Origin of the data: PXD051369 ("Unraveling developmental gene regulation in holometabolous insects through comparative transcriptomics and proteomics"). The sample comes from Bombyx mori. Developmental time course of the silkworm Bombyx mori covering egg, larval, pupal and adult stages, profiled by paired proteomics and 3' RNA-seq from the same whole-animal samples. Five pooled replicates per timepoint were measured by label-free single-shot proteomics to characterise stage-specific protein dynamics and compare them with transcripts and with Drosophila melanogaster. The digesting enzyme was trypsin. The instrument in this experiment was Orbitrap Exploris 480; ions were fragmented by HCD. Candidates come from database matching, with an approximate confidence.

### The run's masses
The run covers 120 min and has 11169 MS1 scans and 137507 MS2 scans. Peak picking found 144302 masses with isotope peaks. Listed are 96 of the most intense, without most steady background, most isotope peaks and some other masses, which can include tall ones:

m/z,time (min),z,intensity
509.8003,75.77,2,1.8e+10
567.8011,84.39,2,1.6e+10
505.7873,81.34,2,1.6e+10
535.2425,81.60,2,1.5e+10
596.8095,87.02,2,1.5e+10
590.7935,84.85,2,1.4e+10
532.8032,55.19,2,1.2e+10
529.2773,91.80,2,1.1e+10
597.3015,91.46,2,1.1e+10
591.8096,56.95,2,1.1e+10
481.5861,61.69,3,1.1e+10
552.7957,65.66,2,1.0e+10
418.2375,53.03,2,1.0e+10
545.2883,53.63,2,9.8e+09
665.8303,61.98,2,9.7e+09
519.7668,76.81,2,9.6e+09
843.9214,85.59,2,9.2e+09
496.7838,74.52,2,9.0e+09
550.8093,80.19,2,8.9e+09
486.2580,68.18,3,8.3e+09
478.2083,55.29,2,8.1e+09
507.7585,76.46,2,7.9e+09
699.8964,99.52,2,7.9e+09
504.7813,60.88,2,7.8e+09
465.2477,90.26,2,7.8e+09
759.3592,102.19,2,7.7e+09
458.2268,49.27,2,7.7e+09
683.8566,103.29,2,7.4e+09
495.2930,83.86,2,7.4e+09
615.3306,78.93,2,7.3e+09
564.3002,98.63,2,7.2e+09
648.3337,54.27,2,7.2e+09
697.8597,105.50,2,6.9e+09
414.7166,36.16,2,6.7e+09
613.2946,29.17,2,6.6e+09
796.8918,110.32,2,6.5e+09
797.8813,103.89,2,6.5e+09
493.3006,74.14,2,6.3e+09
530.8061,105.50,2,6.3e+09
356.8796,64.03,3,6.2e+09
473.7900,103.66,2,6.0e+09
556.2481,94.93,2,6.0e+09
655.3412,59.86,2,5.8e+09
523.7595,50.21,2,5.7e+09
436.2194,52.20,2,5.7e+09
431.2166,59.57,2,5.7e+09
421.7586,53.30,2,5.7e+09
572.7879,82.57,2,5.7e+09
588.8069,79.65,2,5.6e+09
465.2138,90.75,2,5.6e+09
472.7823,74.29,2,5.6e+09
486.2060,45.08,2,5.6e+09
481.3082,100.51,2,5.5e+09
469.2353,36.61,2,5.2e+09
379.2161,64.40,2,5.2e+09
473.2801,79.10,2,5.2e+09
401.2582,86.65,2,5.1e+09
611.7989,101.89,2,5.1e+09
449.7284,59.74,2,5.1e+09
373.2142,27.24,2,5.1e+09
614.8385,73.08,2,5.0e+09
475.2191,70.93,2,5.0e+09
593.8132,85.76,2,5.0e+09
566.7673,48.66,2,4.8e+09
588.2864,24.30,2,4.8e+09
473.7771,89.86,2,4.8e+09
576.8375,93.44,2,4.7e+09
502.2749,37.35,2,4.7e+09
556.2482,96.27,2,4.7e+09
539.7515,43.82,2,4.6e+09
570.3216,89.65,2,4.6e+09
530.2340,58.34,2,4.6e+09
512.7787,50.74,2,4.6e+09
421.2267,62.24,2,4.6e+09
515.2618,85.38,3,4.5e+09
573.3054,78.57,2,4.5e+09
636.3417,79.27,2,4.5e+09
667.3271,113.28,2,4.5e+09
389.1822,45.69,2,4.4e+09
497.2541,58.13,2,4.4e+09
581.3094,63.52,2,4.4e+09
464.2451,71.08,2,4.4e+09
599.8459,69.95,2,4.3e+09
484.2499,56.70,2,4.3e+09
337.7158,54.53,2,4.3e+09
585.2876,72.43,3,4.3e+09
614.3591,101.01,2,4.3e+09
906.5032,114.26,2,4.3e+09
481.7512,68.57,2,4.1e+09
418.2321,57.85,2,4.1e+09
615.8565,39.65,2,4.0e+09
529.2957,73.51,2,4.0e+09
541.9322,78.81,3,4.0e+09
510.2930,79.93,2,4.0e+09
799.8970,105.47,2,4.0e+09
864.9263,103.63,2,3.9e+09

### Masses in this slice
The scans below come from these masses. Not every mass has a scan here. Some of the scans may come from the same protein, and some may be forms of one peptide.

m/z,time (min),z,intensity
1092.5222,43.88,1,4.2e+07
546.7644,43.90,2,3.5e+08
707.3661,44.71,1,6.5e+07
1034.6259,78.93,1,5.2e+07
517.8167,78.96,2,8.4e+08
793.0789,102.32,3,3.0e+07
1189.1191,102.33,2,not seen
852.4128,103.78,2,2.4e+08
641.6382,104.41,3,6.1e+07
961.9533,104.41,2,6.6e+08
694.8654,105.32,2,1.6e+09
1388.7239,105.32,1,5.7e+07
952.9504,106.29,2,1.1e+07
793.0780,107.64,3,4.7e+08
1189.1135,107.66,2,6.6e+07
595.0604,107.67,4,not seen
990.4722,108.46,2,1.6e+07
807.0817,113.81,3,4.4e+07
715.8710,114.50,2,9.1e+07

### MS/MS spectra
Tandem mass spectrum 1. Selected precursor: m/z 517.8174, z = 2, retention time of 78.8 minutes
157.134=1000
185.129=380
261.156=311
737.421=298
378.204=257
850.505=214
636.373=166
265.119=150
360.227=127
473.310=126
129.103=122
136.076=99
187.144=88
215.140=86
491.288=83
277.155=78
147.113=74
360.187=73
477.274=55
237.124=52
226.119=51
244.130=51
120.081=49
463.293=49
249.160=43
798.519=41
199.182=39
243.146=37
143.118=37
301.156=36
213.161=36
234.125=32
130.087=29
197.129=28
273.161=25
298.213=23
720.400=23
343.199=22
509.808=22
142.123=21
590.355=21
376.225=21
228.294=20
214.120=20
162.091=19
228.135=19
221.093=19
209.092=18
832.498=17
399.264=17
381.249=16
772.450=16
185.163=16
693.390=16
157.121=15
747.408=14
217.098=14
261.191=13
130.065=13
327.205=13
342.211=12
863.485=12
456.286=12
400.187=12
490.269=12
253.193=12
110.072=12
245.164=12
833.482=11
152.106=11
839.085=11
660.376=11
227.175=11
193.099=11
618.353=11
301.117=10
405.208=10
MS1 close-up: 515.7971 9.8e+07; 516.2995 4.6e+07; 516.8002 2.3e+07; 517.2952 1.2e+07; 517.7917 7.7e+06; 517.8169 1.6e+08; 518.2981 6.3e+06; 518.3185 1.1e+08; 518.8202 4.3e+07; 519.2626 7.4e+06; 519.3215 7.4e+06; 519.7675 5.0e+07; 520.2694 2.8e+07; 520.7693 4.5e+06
Peak labels: 147.113: y1 | 261.156: y2 | 360.227: y3 | 473.310: y4 | 636.373: y5 | 737.421: y6 | 850.505: y7 | 185.129: b2 | 298.213: b3 | 399.264: b4 | 129.103: y1-H2O | 130.087: y1-NH3 | 243.146: y2-H2O | 244.130: y2-NH3 | 343.199: y3-NH3 | 456.286: y4-NH3 | 720.400: y6-NH3 | 832.498: y7-H2O | 833.482: y7-NH3 | 381.249: b4-H2O | 157.134: a2 | 187.144: int. IT-CO | 197.129: int. IT-H2O | 199.182: int. II-CO | 213.161: int. LV | 214.120: int. VN | 215.140: int. IT | 227.175: int. II | 237.124: int. TY-CO | 249.160: int. YL-CO | 265.119: int. TY | 277.155: int. YL | 327.205: int. LVN | 376.225: int. YLV | 378.204: int. ITY | 477.274: int. TYLV | 490.269: int. YLVN | 491.288: int. IITY | 136.076: Imm-Y
Best hit: AIITYLVNK
Confidence in the match: 99%

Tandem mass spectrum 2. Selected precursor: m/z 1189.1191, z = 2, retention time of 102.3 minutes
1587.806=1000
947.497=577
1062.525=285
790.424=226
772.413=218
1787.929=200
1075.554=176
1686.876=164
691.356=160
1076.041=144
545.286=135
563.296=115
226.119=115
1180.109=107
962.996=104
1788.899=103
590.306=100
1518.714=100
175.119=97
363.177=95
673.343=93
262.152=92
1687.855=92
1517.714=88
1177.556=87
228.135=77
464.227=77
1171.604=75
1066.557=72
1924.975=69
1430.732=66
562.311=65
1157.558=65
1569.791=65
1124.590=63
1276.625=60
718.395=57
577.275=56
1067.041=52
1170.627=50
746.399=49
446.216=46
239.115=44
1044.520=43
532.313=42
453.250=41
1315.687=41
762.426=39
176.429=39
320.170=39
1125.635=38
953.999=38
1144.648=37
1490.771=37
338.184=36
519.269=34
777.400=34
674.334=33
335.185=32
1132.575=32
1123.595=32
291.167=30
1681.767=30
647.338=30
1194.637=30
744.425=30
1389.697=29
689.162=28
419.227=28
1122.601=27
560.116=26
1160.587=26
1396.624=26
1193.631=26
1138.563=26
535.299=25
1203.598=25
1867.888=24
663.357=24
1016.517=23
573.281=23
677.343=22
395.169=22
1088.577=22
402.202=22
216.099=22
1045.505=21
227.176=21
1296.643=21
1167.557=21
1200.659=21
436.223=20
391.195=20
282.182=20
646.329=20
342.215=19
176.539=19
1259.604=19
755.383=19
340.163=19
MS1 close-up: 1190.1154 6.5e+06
Peak labels: 175.119: y1 | 262.152: y2 | 391.195: y3 | 577.275: y4 | 777.400: y6 | 947.497: y8 | 1062.525: y9 | 1177.556: y10 | 1276.625: y11 | 1389.697: y12 | 1490.771: y13 | 1587.806: y14 | 1686.876: y15 | 1787.929: y16 | 1924.975: y17 | 962.996: y17++ | 1075.554: y19++ | 1132.575: y20++ | 228.135: b2 | 453.250: b4 | 590.306: b5 | 691.356: b6 | 790.424: b7 | 1430.732: b13 | 1687.855: b16 | 1044.520: y9-H2O | 1045.505: y9-NH3 | 1259.604: y11-NH3 | 1569.791: y14-H2O | 953.999: y17-H2O++ | 1066.557: y19-H2O++ | 1067.041: y19-NH3++ | 436.223: b4-NH3 | 573.281: b5-NH3 | 673.343: b6-H2O | 674.334: b6-NH3 | 772.413: b7-H2O | 562.311: a5 | 663.357: a6 | 762.426: a7 | 1180.109: precursor-H2O++ | 226.119: int. PQ | 239.115: int. HT | 320.170: int. HTV-H2O | 338.184: int. HTV | 340.163: int. NPQ | 363.177: int. PQH | 464.227: int. PQHT | 563.296: int. PQHTV
Best hit: LNPQHTVPTLVDDGLSIWESR
Confidence in the match: 90%

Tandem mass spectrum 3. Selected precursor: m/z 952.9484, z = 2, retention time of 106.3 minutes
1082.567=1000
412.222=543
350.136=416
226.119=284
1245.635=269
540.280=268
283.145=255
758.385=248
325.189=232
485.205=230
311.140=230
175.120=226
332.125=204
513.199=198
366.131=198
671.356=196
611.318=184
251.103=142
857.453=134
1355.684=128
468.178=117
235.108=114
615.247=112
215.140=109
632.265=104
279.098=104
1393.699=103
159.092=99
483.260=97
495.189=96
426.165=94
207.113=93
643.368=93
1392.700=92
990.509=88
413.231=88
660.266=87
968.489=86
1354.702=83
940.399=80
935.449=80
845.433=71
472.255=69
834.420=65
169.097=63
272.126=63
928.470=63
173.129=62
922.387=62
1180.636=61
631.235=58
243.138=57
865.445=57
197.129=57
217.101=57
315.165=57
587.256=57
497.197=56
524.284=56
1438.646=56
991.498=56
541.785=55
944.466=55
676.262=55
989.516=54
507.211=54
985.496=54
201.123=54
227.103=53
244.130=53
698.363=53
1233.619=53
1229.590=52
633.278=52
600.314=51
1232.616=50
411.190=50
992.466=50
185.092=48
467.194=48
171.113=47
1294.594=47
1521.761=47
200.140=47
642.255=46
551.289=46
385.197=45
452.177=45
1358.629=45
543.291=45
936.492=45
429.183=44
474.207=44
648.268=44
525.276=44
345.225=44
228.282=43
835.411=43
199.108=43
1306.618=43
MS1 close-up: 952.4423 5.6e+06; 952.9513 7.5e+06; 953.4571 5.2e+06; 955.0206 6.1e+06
Peak labels: 244.130: y2 | 315.165: y3 | 412.222: y4 | 483.260: y5 | 540.280: y6 | 611.318: y7 | 758.385: y8 | 857.453: y9 | 1082.567: y11 | 541.785: y11++ | 1245.635: y12 | 1392.700: y13 | 235.108: b2 | 350.136: b3 | 513.199: b4 | 660.266: b5 | 1294.594: b10 | 226.119: y2-H2O | 227.103: y2-NH3 | 968.489: y10-NH3 | 217.101: b2-H2O | 332.125: b3-H2O | 495.189: b4-H2O | 642.255: b5-H2O | 207.113: a2 | 485.205: a4 | 169.097: int. AP | 251.103: int. DY-CO | 279.098: int. DY | 283.145: int. YF-CO | 311.140: int. YF | 325.189: int. PQV | 366.131: int. SDY | 426.165: int. DYF | 472.255: int. PQVF | 474.207: int. YFY | 543.291: int. PQVFA | 600.314: int. PQVFAG | 1393.699: y13 iso1
Best hit: FSDYFYPQVFAGAPAD[-18.0106]K
Confidence in the match: 90%

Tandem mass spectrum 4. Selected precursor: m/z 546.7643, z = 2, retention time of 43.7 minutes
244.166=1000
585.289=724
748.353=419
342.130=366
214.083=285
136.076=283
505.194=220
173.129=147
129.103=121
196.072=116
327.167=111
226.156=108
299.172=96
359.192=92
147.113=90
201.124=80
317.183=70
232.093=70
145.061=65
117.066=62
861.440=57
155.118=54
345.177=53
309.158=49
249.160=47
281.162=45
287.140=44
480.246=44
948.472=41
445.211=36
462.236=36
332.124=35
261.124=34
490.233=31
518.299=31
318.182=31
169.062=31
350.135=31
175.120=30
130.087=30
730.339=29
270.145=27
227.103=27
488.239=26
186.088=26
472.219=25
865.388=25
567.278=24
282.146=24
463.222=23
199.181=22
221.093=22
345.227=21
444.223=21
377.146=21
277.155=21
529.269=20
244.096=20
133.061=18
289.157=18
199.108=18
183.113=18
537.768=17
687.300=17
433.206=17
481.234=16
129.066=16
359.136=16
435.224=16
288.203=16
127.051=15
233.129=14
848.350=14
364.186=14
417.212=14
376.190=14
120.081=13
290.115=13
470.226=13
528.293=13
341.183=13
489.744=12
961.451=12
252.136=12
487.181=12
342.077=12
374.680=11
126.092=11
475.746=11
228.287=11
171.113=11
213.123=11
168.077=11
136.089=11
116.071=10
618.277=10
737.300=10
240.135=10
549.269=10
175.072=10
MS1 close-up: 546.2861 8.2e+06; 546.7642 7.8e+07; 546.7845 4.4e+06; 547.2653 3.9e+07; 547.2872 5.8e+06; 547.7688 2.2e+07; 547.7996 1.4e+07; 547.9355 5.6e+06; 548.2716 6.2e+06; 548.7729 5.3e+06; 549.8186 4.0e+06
Peak labels: 147.113: y1 | 244.166: y2 | 359.192: y3 | 488.239: y4 | 585.289: y5 | 748.353: y6 | 374.680: y6++ | 861.440: y7 | 948.472: y8 | 145.061: b2 | 232.093: b3 | 345.177: b4 | 129.103: y1-H2O | 130.087: y1-NH3 | 226.156: y2-H2O | 341.183: y3-H2O | 470.226: y4-H2O | 567.278: y5-H2O | 730.339: y6-H2O | 127.051: b2-H2O | 214.083: b3-H2O | 327.167: b4-H2O | 490.233: b5-H2O | 117.066: a2 | 317.183: a4 | 173.129: int. SL-CO | 175.072: int. SS | 183.113: int. SL-H2O | 199.108: int. PE-CO | 201.124: int. SL | 227.103: int. PE | 233.129: int. YP-CO | 249.160: int. LY-CO | 261.124: int. YP | 277.155: int. LY | 342.130: int. PED | 364.186: int. SLY | 505.194: int. YPED | 136.076: Imm-Y
Best hit: GSSLYPEDPK
Confidence in the match: 99%

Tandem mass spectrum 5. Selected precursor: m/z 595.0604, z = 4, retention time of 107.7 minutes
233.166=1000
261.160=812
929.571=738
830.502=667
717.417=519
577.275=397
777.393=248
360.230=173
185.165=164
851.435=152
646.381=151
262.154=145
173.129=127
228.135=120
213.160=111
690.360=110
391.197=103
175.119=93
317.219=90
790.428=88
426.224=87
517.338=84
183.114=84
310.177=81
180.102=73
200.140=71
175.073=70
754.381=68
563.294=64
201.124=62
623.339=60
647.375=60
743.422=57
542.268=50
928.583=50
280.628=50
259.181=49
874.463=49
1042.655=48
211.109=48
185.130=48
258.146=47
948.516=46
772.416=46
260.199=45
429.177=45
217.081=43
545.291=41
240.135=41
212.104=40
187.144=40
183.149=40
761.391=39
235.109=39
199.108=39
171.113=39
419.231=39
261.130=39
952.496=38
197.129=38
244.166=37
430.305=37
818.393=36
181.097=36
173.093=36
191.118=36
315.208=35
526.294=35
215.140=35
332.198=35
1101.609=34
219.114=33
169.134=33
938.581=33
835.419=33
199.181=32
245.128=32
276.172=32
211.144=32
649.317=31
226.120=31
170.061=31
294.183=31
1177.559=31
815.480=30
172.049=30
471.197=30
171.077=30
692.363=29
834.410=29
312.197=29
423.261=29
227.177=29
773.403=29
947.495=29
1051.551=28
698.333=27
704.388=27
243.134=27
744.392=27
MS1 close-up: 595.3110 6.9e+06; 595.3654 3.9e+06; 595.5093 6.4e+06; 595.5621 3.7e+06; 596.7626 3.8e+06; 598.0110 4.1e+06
Same neutral mass as scan 2, at another charge, but 5 min later. The peaks in common include that scan's b7, y1, y2, y3, y4, y6, y8 and y10.
Peak labels: 175.119: y1 | 262.154: y2 | 391.197: y3 | 577.275: y4 | 690.360: y5 | 777.393: y6 | 947.495: y8 | 1177.559: y10 | 228.135: b2 | 790.428: b7 | 1101.609: b10 | 744.392: b14++ | 245.128: y2-NH3 | 280.628: y4-NH3++ | 211.109: b2-NH3 | 772.416: b7-H2O | 773.403: b7-NH3 | 200.140: a2
Best hit: LNPQHTVPTLVDDGLSIWESR
Confidence in the match: 99%
Probably mixed in: FLVLAESLGLK, 2+, precursor 595.36. Ions: 260.199: y2 | 261.160: b2 | 317.219: y3 | 360.230: b3 | 430.305: y4 | 517.338: y5 | 646.381: y6 | 717.417: y7 | 830.502: y8 | 929.571: y9 | 1042.655: y10

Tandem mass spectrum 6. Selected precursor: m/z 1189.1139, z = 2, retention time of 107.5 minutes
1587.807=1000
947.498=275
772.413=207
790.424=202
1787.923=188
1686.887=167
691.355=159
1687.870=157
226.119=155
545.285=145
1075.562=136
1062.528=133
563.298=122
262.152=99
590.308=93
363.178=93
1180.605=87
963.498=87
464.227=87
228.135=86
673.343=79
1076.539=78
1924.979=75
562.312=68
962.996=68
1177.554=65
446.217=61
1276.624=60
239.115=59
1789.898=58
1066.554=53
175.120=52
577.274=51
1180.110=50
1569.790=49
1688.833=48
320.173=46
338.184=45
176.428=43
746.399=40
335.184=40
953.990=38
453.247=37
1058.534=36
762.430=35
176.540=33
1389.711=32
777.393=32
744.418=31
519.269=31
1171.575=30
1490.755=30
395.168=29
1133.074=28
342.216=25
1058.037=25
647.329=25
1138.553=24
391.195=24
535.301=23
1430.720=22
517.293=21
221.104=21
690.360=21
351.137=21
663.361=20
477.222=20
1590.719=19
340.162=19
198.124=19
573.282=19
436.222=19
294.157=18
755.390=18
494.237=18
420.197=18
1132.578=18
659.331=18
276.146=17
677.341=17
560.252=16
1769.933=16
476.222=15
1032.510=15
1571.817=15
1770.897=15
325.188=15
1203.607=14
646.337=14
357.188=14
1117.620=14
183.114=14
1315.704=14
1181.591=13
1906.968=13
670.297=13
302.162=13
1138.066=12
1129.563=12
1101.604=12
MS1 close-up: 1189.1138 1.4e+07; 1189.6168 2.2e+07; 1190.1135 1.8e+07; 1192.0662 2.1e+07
The same neutral mass as scan 5, in a different charge state and at about the same time. The peaks in common include scan 5's y1, y2, y3, y4, y5, y6, y8 and y10.
Peak labels: 175.120: y1 | 262.152: y2 | 391.195: y3 | 577.274: y4 | 690.360: y5 | 777.393: y6 | 947.498: y8 | 1062.528: y9 | 1177.554: y10 | 1276.624: y11 | 1389.711: y12 | 1490.755: y13 | 1587.807: y14 | 1686.887: y15 | 1787.923: y16 | 1924.979: y17 | 962.996: y17++ | 1075.562: y19++ | 1132.578: y20++ | 228.135: b2 | 325.188: b3 | 453.247: b4 | 590.308: b5 | 691.355: b6 | 790.424: b7 | 1101.604: b10 | 1315.704: b12 | 1430.720: b13 | 1687.870: b16 | 1058.534: b19++ | 560.252: y4-NH3 | 1569.790: y14-H2O | 1770.897: y16-NH3 | 1906.968: y17-H2O | 953.990: y17-H2O++ | 1066.554: y19-H2O++ | 436.222: b4-NH3 | 573.282: b5-NH3 | 673.343: b6-H2O | 772.413: b7-H2O | 562.312: a5 | 663.361: a6 | 762.430: a7 | 1180.110: precursor-H2O++ | 1180.605: precursor-NH3++ | 198.124: int. PQ-CO | 221.104: int. HT-H2O | 226.119: int. PQ | 239.115: int. HT | 320.173: int. HTV-H2O | 338.184: int. HTV | 340.162: int. NPQ | 363.178: int. PQH | 464.227: int. PQHT | 477.222: int. NPQH | 563.298: int. PQHTV | 963.498: y17++ iso1 | 1133.074: y20++ iso1
Best hit: LNPQHTVPTLVDDGLSIWESR
Confidence in the match: 99%

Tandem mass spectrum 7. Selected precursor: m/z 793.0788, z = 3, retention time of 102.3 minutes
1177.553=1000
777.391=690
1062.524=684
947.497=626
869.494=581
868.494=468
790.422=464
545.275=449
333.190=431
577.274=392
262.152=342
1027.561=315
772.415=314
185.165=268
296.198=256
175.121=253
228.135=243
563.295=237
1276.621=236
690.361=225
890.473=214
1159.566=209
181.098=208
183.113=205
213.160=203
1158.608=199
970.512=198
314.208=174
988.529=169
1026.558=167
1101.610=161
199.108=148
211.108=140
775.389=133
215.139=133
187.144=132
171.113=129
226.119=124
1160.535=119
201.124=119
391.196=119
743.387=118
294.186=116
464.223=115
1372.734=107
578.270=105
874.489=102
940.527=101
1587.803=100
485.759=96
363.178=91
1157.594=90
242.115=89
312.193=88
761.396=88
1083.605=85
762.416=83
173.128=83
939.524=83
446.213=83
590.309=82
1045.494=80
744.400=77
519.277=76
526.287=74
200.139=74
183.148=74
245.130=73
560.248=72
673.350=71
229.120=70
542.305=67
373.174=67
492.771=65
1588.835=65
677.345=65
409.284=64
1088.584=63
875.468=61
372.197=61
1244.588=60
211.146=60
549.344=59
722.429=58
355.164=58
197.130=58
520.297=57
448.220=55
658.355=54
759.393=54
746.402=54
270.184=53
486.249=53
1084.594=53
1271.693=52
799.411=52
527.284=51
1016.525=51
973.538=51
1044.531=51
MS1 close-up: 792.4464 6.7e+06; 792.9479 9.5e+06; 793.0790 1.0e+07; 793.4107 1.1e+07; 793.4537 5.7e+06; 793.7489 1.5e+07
The same neutral mass as scan 6, in a different charge state, but 5 min earlier. Recurring here: that scan's y4, y5, y6, y8, y9, y10, y11 and y14.
Peak labels: 175.121: y1 | 262.152: y2 | 391.196: y3 | 577.274: y4 | 690.361: y5 | 777.391: y6 | 890.473: y7 | 947.497: y8 | 1062.524: y9 | 1177.553: y10 | 1276.621: y11 | 1587.803: y14 | 228.135: b2 | 590.309: b5 | 790.422: b7 | 988.529: b9 | 1101.610: b10 | 658.355: b12++ | 560.248: y4-NH3 | 1045.494: y9-NH3 | 1160.535: y10-NH3 | 211.108: b2-NH3 | 673.350: b6-H2O | 772.415: b7-H2O | 970.512: b9-H2O | 485.759: b9-H2O++ | 486.249: b9-NH3++ | 1083.605: b10-H2O | 542.305: b10-H2O++ | 200.139: a2 | 171.113: int. GL | 173.128: int. TV-CO | 181.098: int. PT-H2O | 183.113: int. TV-H2O | 185.165: int. LV-CO | 187.144: int. TL-CO | 197.130: int. VP | 199.108: int. PT | 201.124: int. TV | 213.160: int. LV | 215.139: int. TL | 226.119: int. PQ | 296.198: int. TLV-H2O | 312.193: int. PTL | 314.208: int. TLV | 363.178: int. PQH | 373.174: int. DGLS | 464.223: int. PQHT | 526.287: int. PTLVD | 563.295: int. PQHTV
Best hit: LNPQHTVPTLVDDGLSIWESR
Confidence in the match: 99%

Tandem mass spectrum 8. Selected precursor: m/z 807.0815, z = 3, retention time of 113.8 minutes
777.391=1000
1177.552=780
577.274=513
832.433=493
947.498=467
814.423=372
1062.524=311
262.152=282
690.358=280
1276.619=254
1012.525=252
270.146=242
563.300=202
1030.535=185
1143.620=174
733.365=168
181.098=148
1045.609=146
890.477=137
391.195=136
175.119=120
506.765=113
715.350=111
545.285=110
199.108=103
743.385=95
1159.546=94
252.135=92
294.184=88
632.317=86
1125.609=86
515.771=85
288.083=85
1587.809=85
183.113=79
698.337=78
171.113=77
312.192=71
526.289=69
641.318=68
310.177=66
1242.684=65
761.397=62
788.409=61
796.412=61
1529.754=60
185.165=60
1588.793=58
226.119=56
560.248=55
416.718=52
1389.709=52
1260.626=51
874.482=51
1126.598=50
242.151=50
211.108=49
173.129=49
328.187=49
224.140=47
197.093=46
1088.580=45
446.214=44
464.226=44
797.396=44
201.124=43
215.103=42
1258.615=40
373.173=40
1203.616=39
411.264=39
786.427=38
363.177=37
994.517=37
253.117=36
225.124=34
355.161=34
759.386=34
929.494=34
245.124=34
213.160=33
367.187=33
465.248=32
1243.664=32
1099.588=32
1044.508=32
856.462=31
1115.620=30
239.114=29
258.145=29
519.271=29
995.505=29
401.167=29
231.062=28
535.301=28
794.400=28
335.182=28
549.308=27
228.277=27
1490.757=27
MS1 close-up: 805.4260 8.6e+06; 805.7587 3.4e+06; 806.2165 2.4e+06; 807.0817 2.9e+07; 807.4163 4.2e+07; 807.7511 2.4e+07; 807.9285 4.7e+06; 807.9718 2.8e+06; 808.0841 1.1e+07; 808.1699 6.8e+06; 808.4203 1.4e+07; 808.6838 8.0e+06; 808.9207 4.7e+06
Compared with scan 2, this peptide measures about 42.00 Da heavier. The peaks in common include that scan's y6, y8, y9, y10, y11, y12, y13 and y14. Shifted by that mass: that scan's b5 to 632.317, b6 to 733.365, b7 to 832.433.
Peak labels: 175.119: y1 | 262.152: y2 | 391.195: y3 | 577.274: y4 | 690.358: y5 | 777.391: y6 | 890.477: y7 | 947.498: y8 | 1062.524: y9 | 1177.552: y10 | 1276.619: y11 | 1389.709: y12 | 1490.757: y13 | 1587.809: y14 | 794.400: y14++ | 270.146: b2 | 632.317: b5 | 733.365: b6 | 367.187: b6++ | 832.433: b7 | 416.718: b7++ | 929.494: b8 | 465.248: b8++ | 1030.535: b9 | 515.771: b9++ | 1143.620: b10 | 1242.684: b11 | 1529.754: b14 | 245.124: y2-NH3 | 560.248: y4-NH3 | 759.386: y6-H2O | 1044.508: y9-H2O | 1159.546: y10-H2O | 1258.615: y11-H2O | 252.135: b2-H2O | 253.117: b2-NH3 | 715.350: b6-H2O | 814.423: b7-H2O | 1012.525: b9-H2O | 506.765: b9-H2O++ | 1125.609: b10-H2O | 1126.598: b10-NH3 | 242.151: a2 | 1115.620: a10 | 171.113: int. GL | 173.129: int. TV-CO | 181.098: int. PT-H2O | 183.113: int. TV-H2O | 185.165: int. LV-CO | 199.108: int. PT | 201.124: int. TV | 213.160: int. LV | 215.103: int. VD | 226.119: int. PQ | 231.062: int. DD | 239.114: int. HT | 258.145: int. GLS | 288.083: int. DDG | 294.184: int. PTL-H2O | 312.192: int. PTL | 328.187: int. LVD | 363.177: int. PQH | 373.173: int. DGLS | 401.167: int. DDGL | 411.264: int. VPTL | 464.226: int. PQHT | 526.289: int. PTLVD | 641.318: int. PTLVDD
Best hit: [+42.0106]-LNPQHTVPTLVDDGLSIWESR
Confidence in the match: 75%

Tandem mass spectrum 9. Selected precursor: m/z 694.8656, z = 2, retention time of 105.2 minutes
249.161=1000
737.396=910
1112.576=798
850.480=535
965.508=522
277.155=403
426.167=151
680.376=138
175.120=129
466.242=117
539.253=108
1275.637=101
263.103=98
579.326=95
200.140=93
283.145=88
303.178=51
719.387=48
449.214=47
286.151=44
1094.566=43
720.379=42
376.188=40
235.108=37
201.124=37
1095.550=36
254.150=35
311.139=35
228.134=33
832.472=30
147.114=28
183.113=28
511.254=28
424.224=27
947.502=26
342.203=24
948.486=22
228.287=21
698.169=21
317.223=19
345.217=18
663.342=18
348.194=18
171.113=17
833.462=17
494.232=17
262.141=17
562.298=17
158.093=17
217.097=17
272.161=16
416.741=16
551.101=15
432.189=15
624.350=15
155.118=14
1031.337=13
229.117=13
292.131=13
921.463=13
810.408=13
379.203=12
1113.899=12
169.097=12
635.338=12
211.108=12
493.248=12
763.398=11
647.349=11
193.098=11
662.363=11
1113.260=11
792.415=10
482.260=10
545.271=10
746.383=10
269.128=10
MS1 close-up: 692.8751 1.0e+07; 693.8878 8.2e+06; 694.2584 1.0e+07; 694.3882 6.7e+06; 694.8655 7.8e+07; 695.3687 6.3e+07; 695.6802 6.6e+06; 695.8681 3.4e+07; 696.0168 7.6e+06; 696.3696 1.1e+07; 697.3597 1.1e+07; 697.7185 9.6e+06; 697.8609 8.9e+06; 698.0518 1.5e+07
Peak labels: 175.120: y1 | 303.178: y2 | 466.242: y3 | 579.326: y4 | 680.376: y5 | 737.396: y6 | 850.480: y7 | 965.508: y8 | 1112.576: y9 | 1275.637: y10 | 277.155: b2 | 424.224: b3 | 539.253: b4 | 810.408: b7 | 158.093: y1-NH3 | 286.151: y2-NH3 | 449.214: y3-NH3 | 562.298: y4-NH3 | 662.363: y5-H2O | 663.342: y5-NH3 | 719.387: y6-H2O | 832.472: y7-H2O | 416.741: y7-H2O++ | 947.502: y8-H2O | 948.486: y8-NH3 | 1094.566: y9-H2O | 1095.550: y9-NH3 | 249.161: a2 | 511.254: a4 | 171.113: int. IG | 201.124: int. DI-CO | 229.117: int. DI | 235.108: int. FD-CO | 254.150: int. IGT-H2O | 263.103: int. FD | 272.161: int. IGT | 283.145: int. YF-CO | 292.131: int. YQ | 311.139: int. YF | 376.188: int. FDI | 426.167: int. YFD
Best hit: LYFDIGTLYQR
Confidence in the match: 99%

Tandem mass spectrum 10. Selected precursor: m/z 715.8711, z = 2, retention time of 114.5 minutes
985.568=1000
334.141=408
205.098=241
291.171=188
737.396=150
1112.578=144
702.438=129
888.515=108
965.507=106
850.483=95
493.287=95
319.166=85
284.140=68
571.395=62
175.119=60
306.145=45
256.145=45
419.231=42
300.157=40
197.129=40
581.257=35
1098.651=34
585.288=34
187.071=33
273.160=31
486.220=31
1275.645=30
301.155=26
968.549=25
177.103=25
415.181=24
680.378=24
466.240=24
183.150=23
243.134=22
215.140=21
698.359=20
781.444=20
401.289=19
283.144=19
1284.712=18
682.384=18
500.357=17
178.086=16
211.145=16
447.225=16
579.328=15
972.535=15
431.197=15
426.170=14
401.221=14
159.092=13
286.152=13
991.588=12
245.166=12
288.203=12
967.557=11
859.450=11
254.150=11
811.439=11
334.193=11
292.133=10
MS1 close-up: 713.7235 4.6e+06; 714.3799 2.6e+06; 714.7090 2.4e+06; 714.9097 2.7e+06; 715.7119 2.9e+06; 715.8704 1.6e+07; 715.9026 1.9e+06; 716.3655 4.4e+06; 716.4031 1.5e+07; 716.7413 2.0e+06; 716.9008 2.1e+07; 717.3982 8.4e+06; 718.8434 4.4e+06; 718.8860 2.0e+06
Relative to scan 9, this peptide measures about 42.01 Da heavier. Shared peaks include that scan's y1, y4, y5, y6, y7, y9 and y10. Shifted by that mass: scan 9's b2 to 319.166, b3 to 466.240, b4 to 581.257.
Peak labels: 175.119: y1 | 579.328: y4 | 680.378: y5 | 737.396: y6 | 850.483: y7 | 1112.578: y9 | 1275.645: y10 | 319.166: b2 | 466.240: b3 | 581.257: b4 | 965.507: b8 | 286.152: y2-NH3 | 301.155: b2-H2O | 291.171: a2 | 426.170: int. YFD
Best hit: [+42.0106]-LYFDIGTLYQR
Confidence in the match: 85%

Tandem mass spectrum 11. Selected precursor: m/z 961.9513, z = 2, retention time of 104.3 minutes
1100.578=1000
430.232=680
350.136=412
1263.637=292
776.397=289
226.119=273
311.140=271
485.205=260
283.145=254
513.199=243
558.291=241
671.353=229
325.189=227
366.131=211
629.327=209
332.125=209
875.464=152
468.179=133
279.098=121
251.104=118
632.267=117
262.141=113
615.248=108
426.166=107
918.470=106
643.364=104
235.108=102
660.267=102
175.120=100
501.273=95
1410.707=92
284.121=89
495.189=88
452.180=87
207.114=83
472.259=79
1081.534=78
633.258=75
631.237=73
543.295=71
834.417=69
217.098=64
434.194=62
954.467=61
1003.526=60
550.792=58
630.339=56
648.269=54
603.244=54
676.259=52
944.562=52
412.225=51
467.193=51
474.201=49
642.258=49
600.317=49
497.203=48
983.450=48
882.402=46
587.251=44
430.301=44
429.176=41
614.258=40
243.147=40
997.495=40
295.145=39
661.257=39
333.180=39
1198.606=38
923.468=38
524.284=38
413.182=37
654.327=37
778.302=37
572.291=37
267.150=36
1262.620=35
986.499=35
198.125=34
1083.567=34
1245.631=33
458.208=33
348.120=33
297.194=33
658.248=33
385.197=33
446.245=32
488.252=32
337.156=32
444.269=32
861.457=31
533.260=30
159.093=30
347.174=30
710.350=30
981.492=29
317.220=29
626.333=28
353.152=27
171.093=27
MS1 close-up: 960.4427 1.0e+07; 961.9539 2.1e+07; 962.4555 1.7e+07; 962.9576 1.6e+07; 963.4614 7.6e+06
Compared with scan 3, the neutral mass is about 18.01 Da heavier. The peaks in common include that scan's b2, b3, b4 and b5. Shifted by that mass: scan 3's y2 to 262.141, y3 to 333.180, y4 to 430.232, y5 to 501.273, y6 to 558.291.
Peak labels: 262.141: y2 | 333.180: y3 | 430.232: y4 | 501.273: y5 | 558.291: y6 | 629.327: y7 | 776.397: y8 | 875.464: y9 | 1003.526: y10 | 1100.578: y11 | 550.792: y11++ | 1263.637: y12 | 1410.707: y13 | 235.108: b2 | 350.136: b3 | 513.199: b4 | 660.267: b5 | 412.225: y4-H2O | 986.499: y10-NH3 | 1245.631: y12-H2O | 217.098: b2-H2O | 332.125: b3-H2O | 495.189: b4-H2O | 642.258: b5-H2O | 207.114: a2 | 485.205: a4 | 198.125: int. PQ-CO | 226.119: int. PQ | 251.104: int. DY-CO | 279.098: int. DY | 283.145: int. YF-CO | 311.140: int. YF | 325.189: int. PQV | 347.174: int. FAGA | 348.120: int. SDY-H2O | 366.131: int. SDY | 426.166: int. DYF | 472.259: int. PQVF | 474.201: int. YFY | 488.252: int. YPQV | 543.295: int. PQVFA | 600.317: int. PQVFAG
Best hit: FSDYFYPQVFAGAPADK
Confidence in the match: 99%

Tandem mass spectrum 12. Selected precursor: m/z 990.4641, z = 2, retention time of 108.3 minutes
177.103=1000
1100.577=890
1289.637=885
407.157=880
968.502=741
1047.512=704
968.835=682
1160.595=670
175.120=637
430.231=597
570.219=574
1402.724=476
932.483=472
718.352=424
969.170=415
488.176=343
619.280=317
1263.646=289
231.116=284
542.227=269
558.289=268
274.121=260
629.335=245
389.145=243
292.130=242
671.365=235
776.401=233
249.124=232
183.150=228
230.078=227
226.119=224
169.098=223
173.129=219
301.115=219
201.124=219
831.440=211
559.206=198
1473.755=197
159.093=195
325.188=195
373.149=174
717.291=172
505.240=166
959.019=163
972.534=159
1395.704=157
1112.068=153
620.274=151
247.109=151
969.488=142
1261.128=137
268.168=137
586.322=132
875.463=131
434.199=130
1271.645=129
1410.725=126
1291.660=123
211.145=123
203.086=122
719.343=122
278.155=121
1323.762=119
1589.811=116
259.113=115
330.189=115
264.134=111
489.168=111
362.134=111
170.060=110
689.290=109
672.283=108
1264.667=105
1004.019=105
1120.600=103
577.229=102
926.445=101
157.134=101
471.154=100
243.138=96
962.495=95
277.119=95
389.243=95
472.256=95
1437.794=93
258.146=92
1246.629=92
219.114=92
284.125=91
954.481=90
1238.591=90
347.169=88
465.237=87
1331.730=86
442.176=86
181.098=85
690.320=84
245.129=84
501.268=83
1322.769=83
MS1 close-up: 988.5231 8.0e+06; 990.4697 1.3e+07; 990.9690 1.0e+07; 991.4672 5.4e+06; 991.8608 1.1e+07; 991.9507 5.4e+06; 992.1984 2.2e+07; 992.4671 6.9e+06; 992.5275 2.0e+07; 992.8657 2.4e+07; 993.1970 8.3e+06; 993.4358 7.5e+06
Compared with scan 11, this peptide measures about 57.03 Da heavier. The peaks in common include scan 11's y5, y6, y7, y8, y9, y11, y12 and y13. Moved by the same mass: that scan's b2 to 292.130, b3 to 407.157, b4 to 570.219, b5 to 717.291.
Peak labels: 430.231: y4 | 501.268: y5 | 558.289: y6 | 629.335: y7 | 776.401: y8 | 875.463: y9 | 1100.577: y11 | 1263.646: y12 | 1410.725: y13 | 292.130: b2 | 407.157: b3 | 570.219: b4 | 717.291: b5 | 274.121: b2-H2O | 389.145: b3-H2O | 177.103: a1 | 264.134: a2 | 542.227: a4 | 689.290: a5 | 226.119: int. GAP | 284.125: int. PAD | 325.188: int. PQV | 472.256: int. PQVF
Best hit: [+57.0215]-FSDYFYPQVFAGAPADK
Confidence in the match: 75%

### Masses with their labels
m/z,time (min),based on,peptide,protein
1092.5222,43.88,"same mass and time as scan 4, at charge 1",GSSLYPEDPK,GST delta
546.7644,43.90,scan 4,GSSLYPEDPK,GST delta
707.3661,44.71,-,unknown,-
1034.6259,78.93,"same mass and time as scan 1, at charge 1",AIITYLVNK,GST delta
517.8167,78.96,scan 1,AIITYLVNK,GST delta
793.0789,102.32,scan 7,LNPQHTVPTLVDDGLSIWESR,GST delta
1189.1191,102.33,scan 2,LNPQHTVPTLVDDGLSIWESR,GST delta
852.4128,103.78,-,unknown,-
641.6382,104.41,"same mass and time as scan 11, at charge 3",FSDYFYPQVFAGAPADK,GST delta
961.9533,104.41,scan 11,FSDYFYPQVFAGAPADK,GST delta
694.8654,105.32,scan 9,LYFDIGTLYQR,GST delta
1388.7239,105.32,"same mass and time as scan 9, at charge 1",LYFDIGTLYQR,GST delta
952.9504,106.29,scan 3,FSDYFYPQVFAGAPAD[-18.0106]K,GST delta
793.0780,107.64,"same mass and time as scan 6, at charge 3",LNPQHTVPTLVDDGLSIWESR,GST delta
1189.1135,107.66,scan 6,LNPQHTVPTLVDDGLSIWESR,GST delta
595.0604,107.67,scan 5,LNPQHTVPTLVDDGLSIWESR,GST delta
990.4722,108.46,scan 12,[+57.0215]-FSDYFYPQVFAGAPADK (uncertain),"GST delta, if the peptide is right"
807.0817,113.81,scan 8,[+42.0106]-LNPQHTVPTLVDDGLSIWESR (uncertain),"GST delta, if the peptide is right"
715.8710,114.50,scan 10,[+42.0106]-LYFDIGTLYQR,GST delta

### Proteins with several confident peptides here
- Scans 1, 2, 3, 4, 5, 6, 7, 9, 10 and 11: 5 peptides of Glutathione S-transferase delta (GST delta, Q60GK5). These scans cover residues 48-77, 81-90 and 99-126 of its 216 residues. Scans 8 and 12 may belong here too.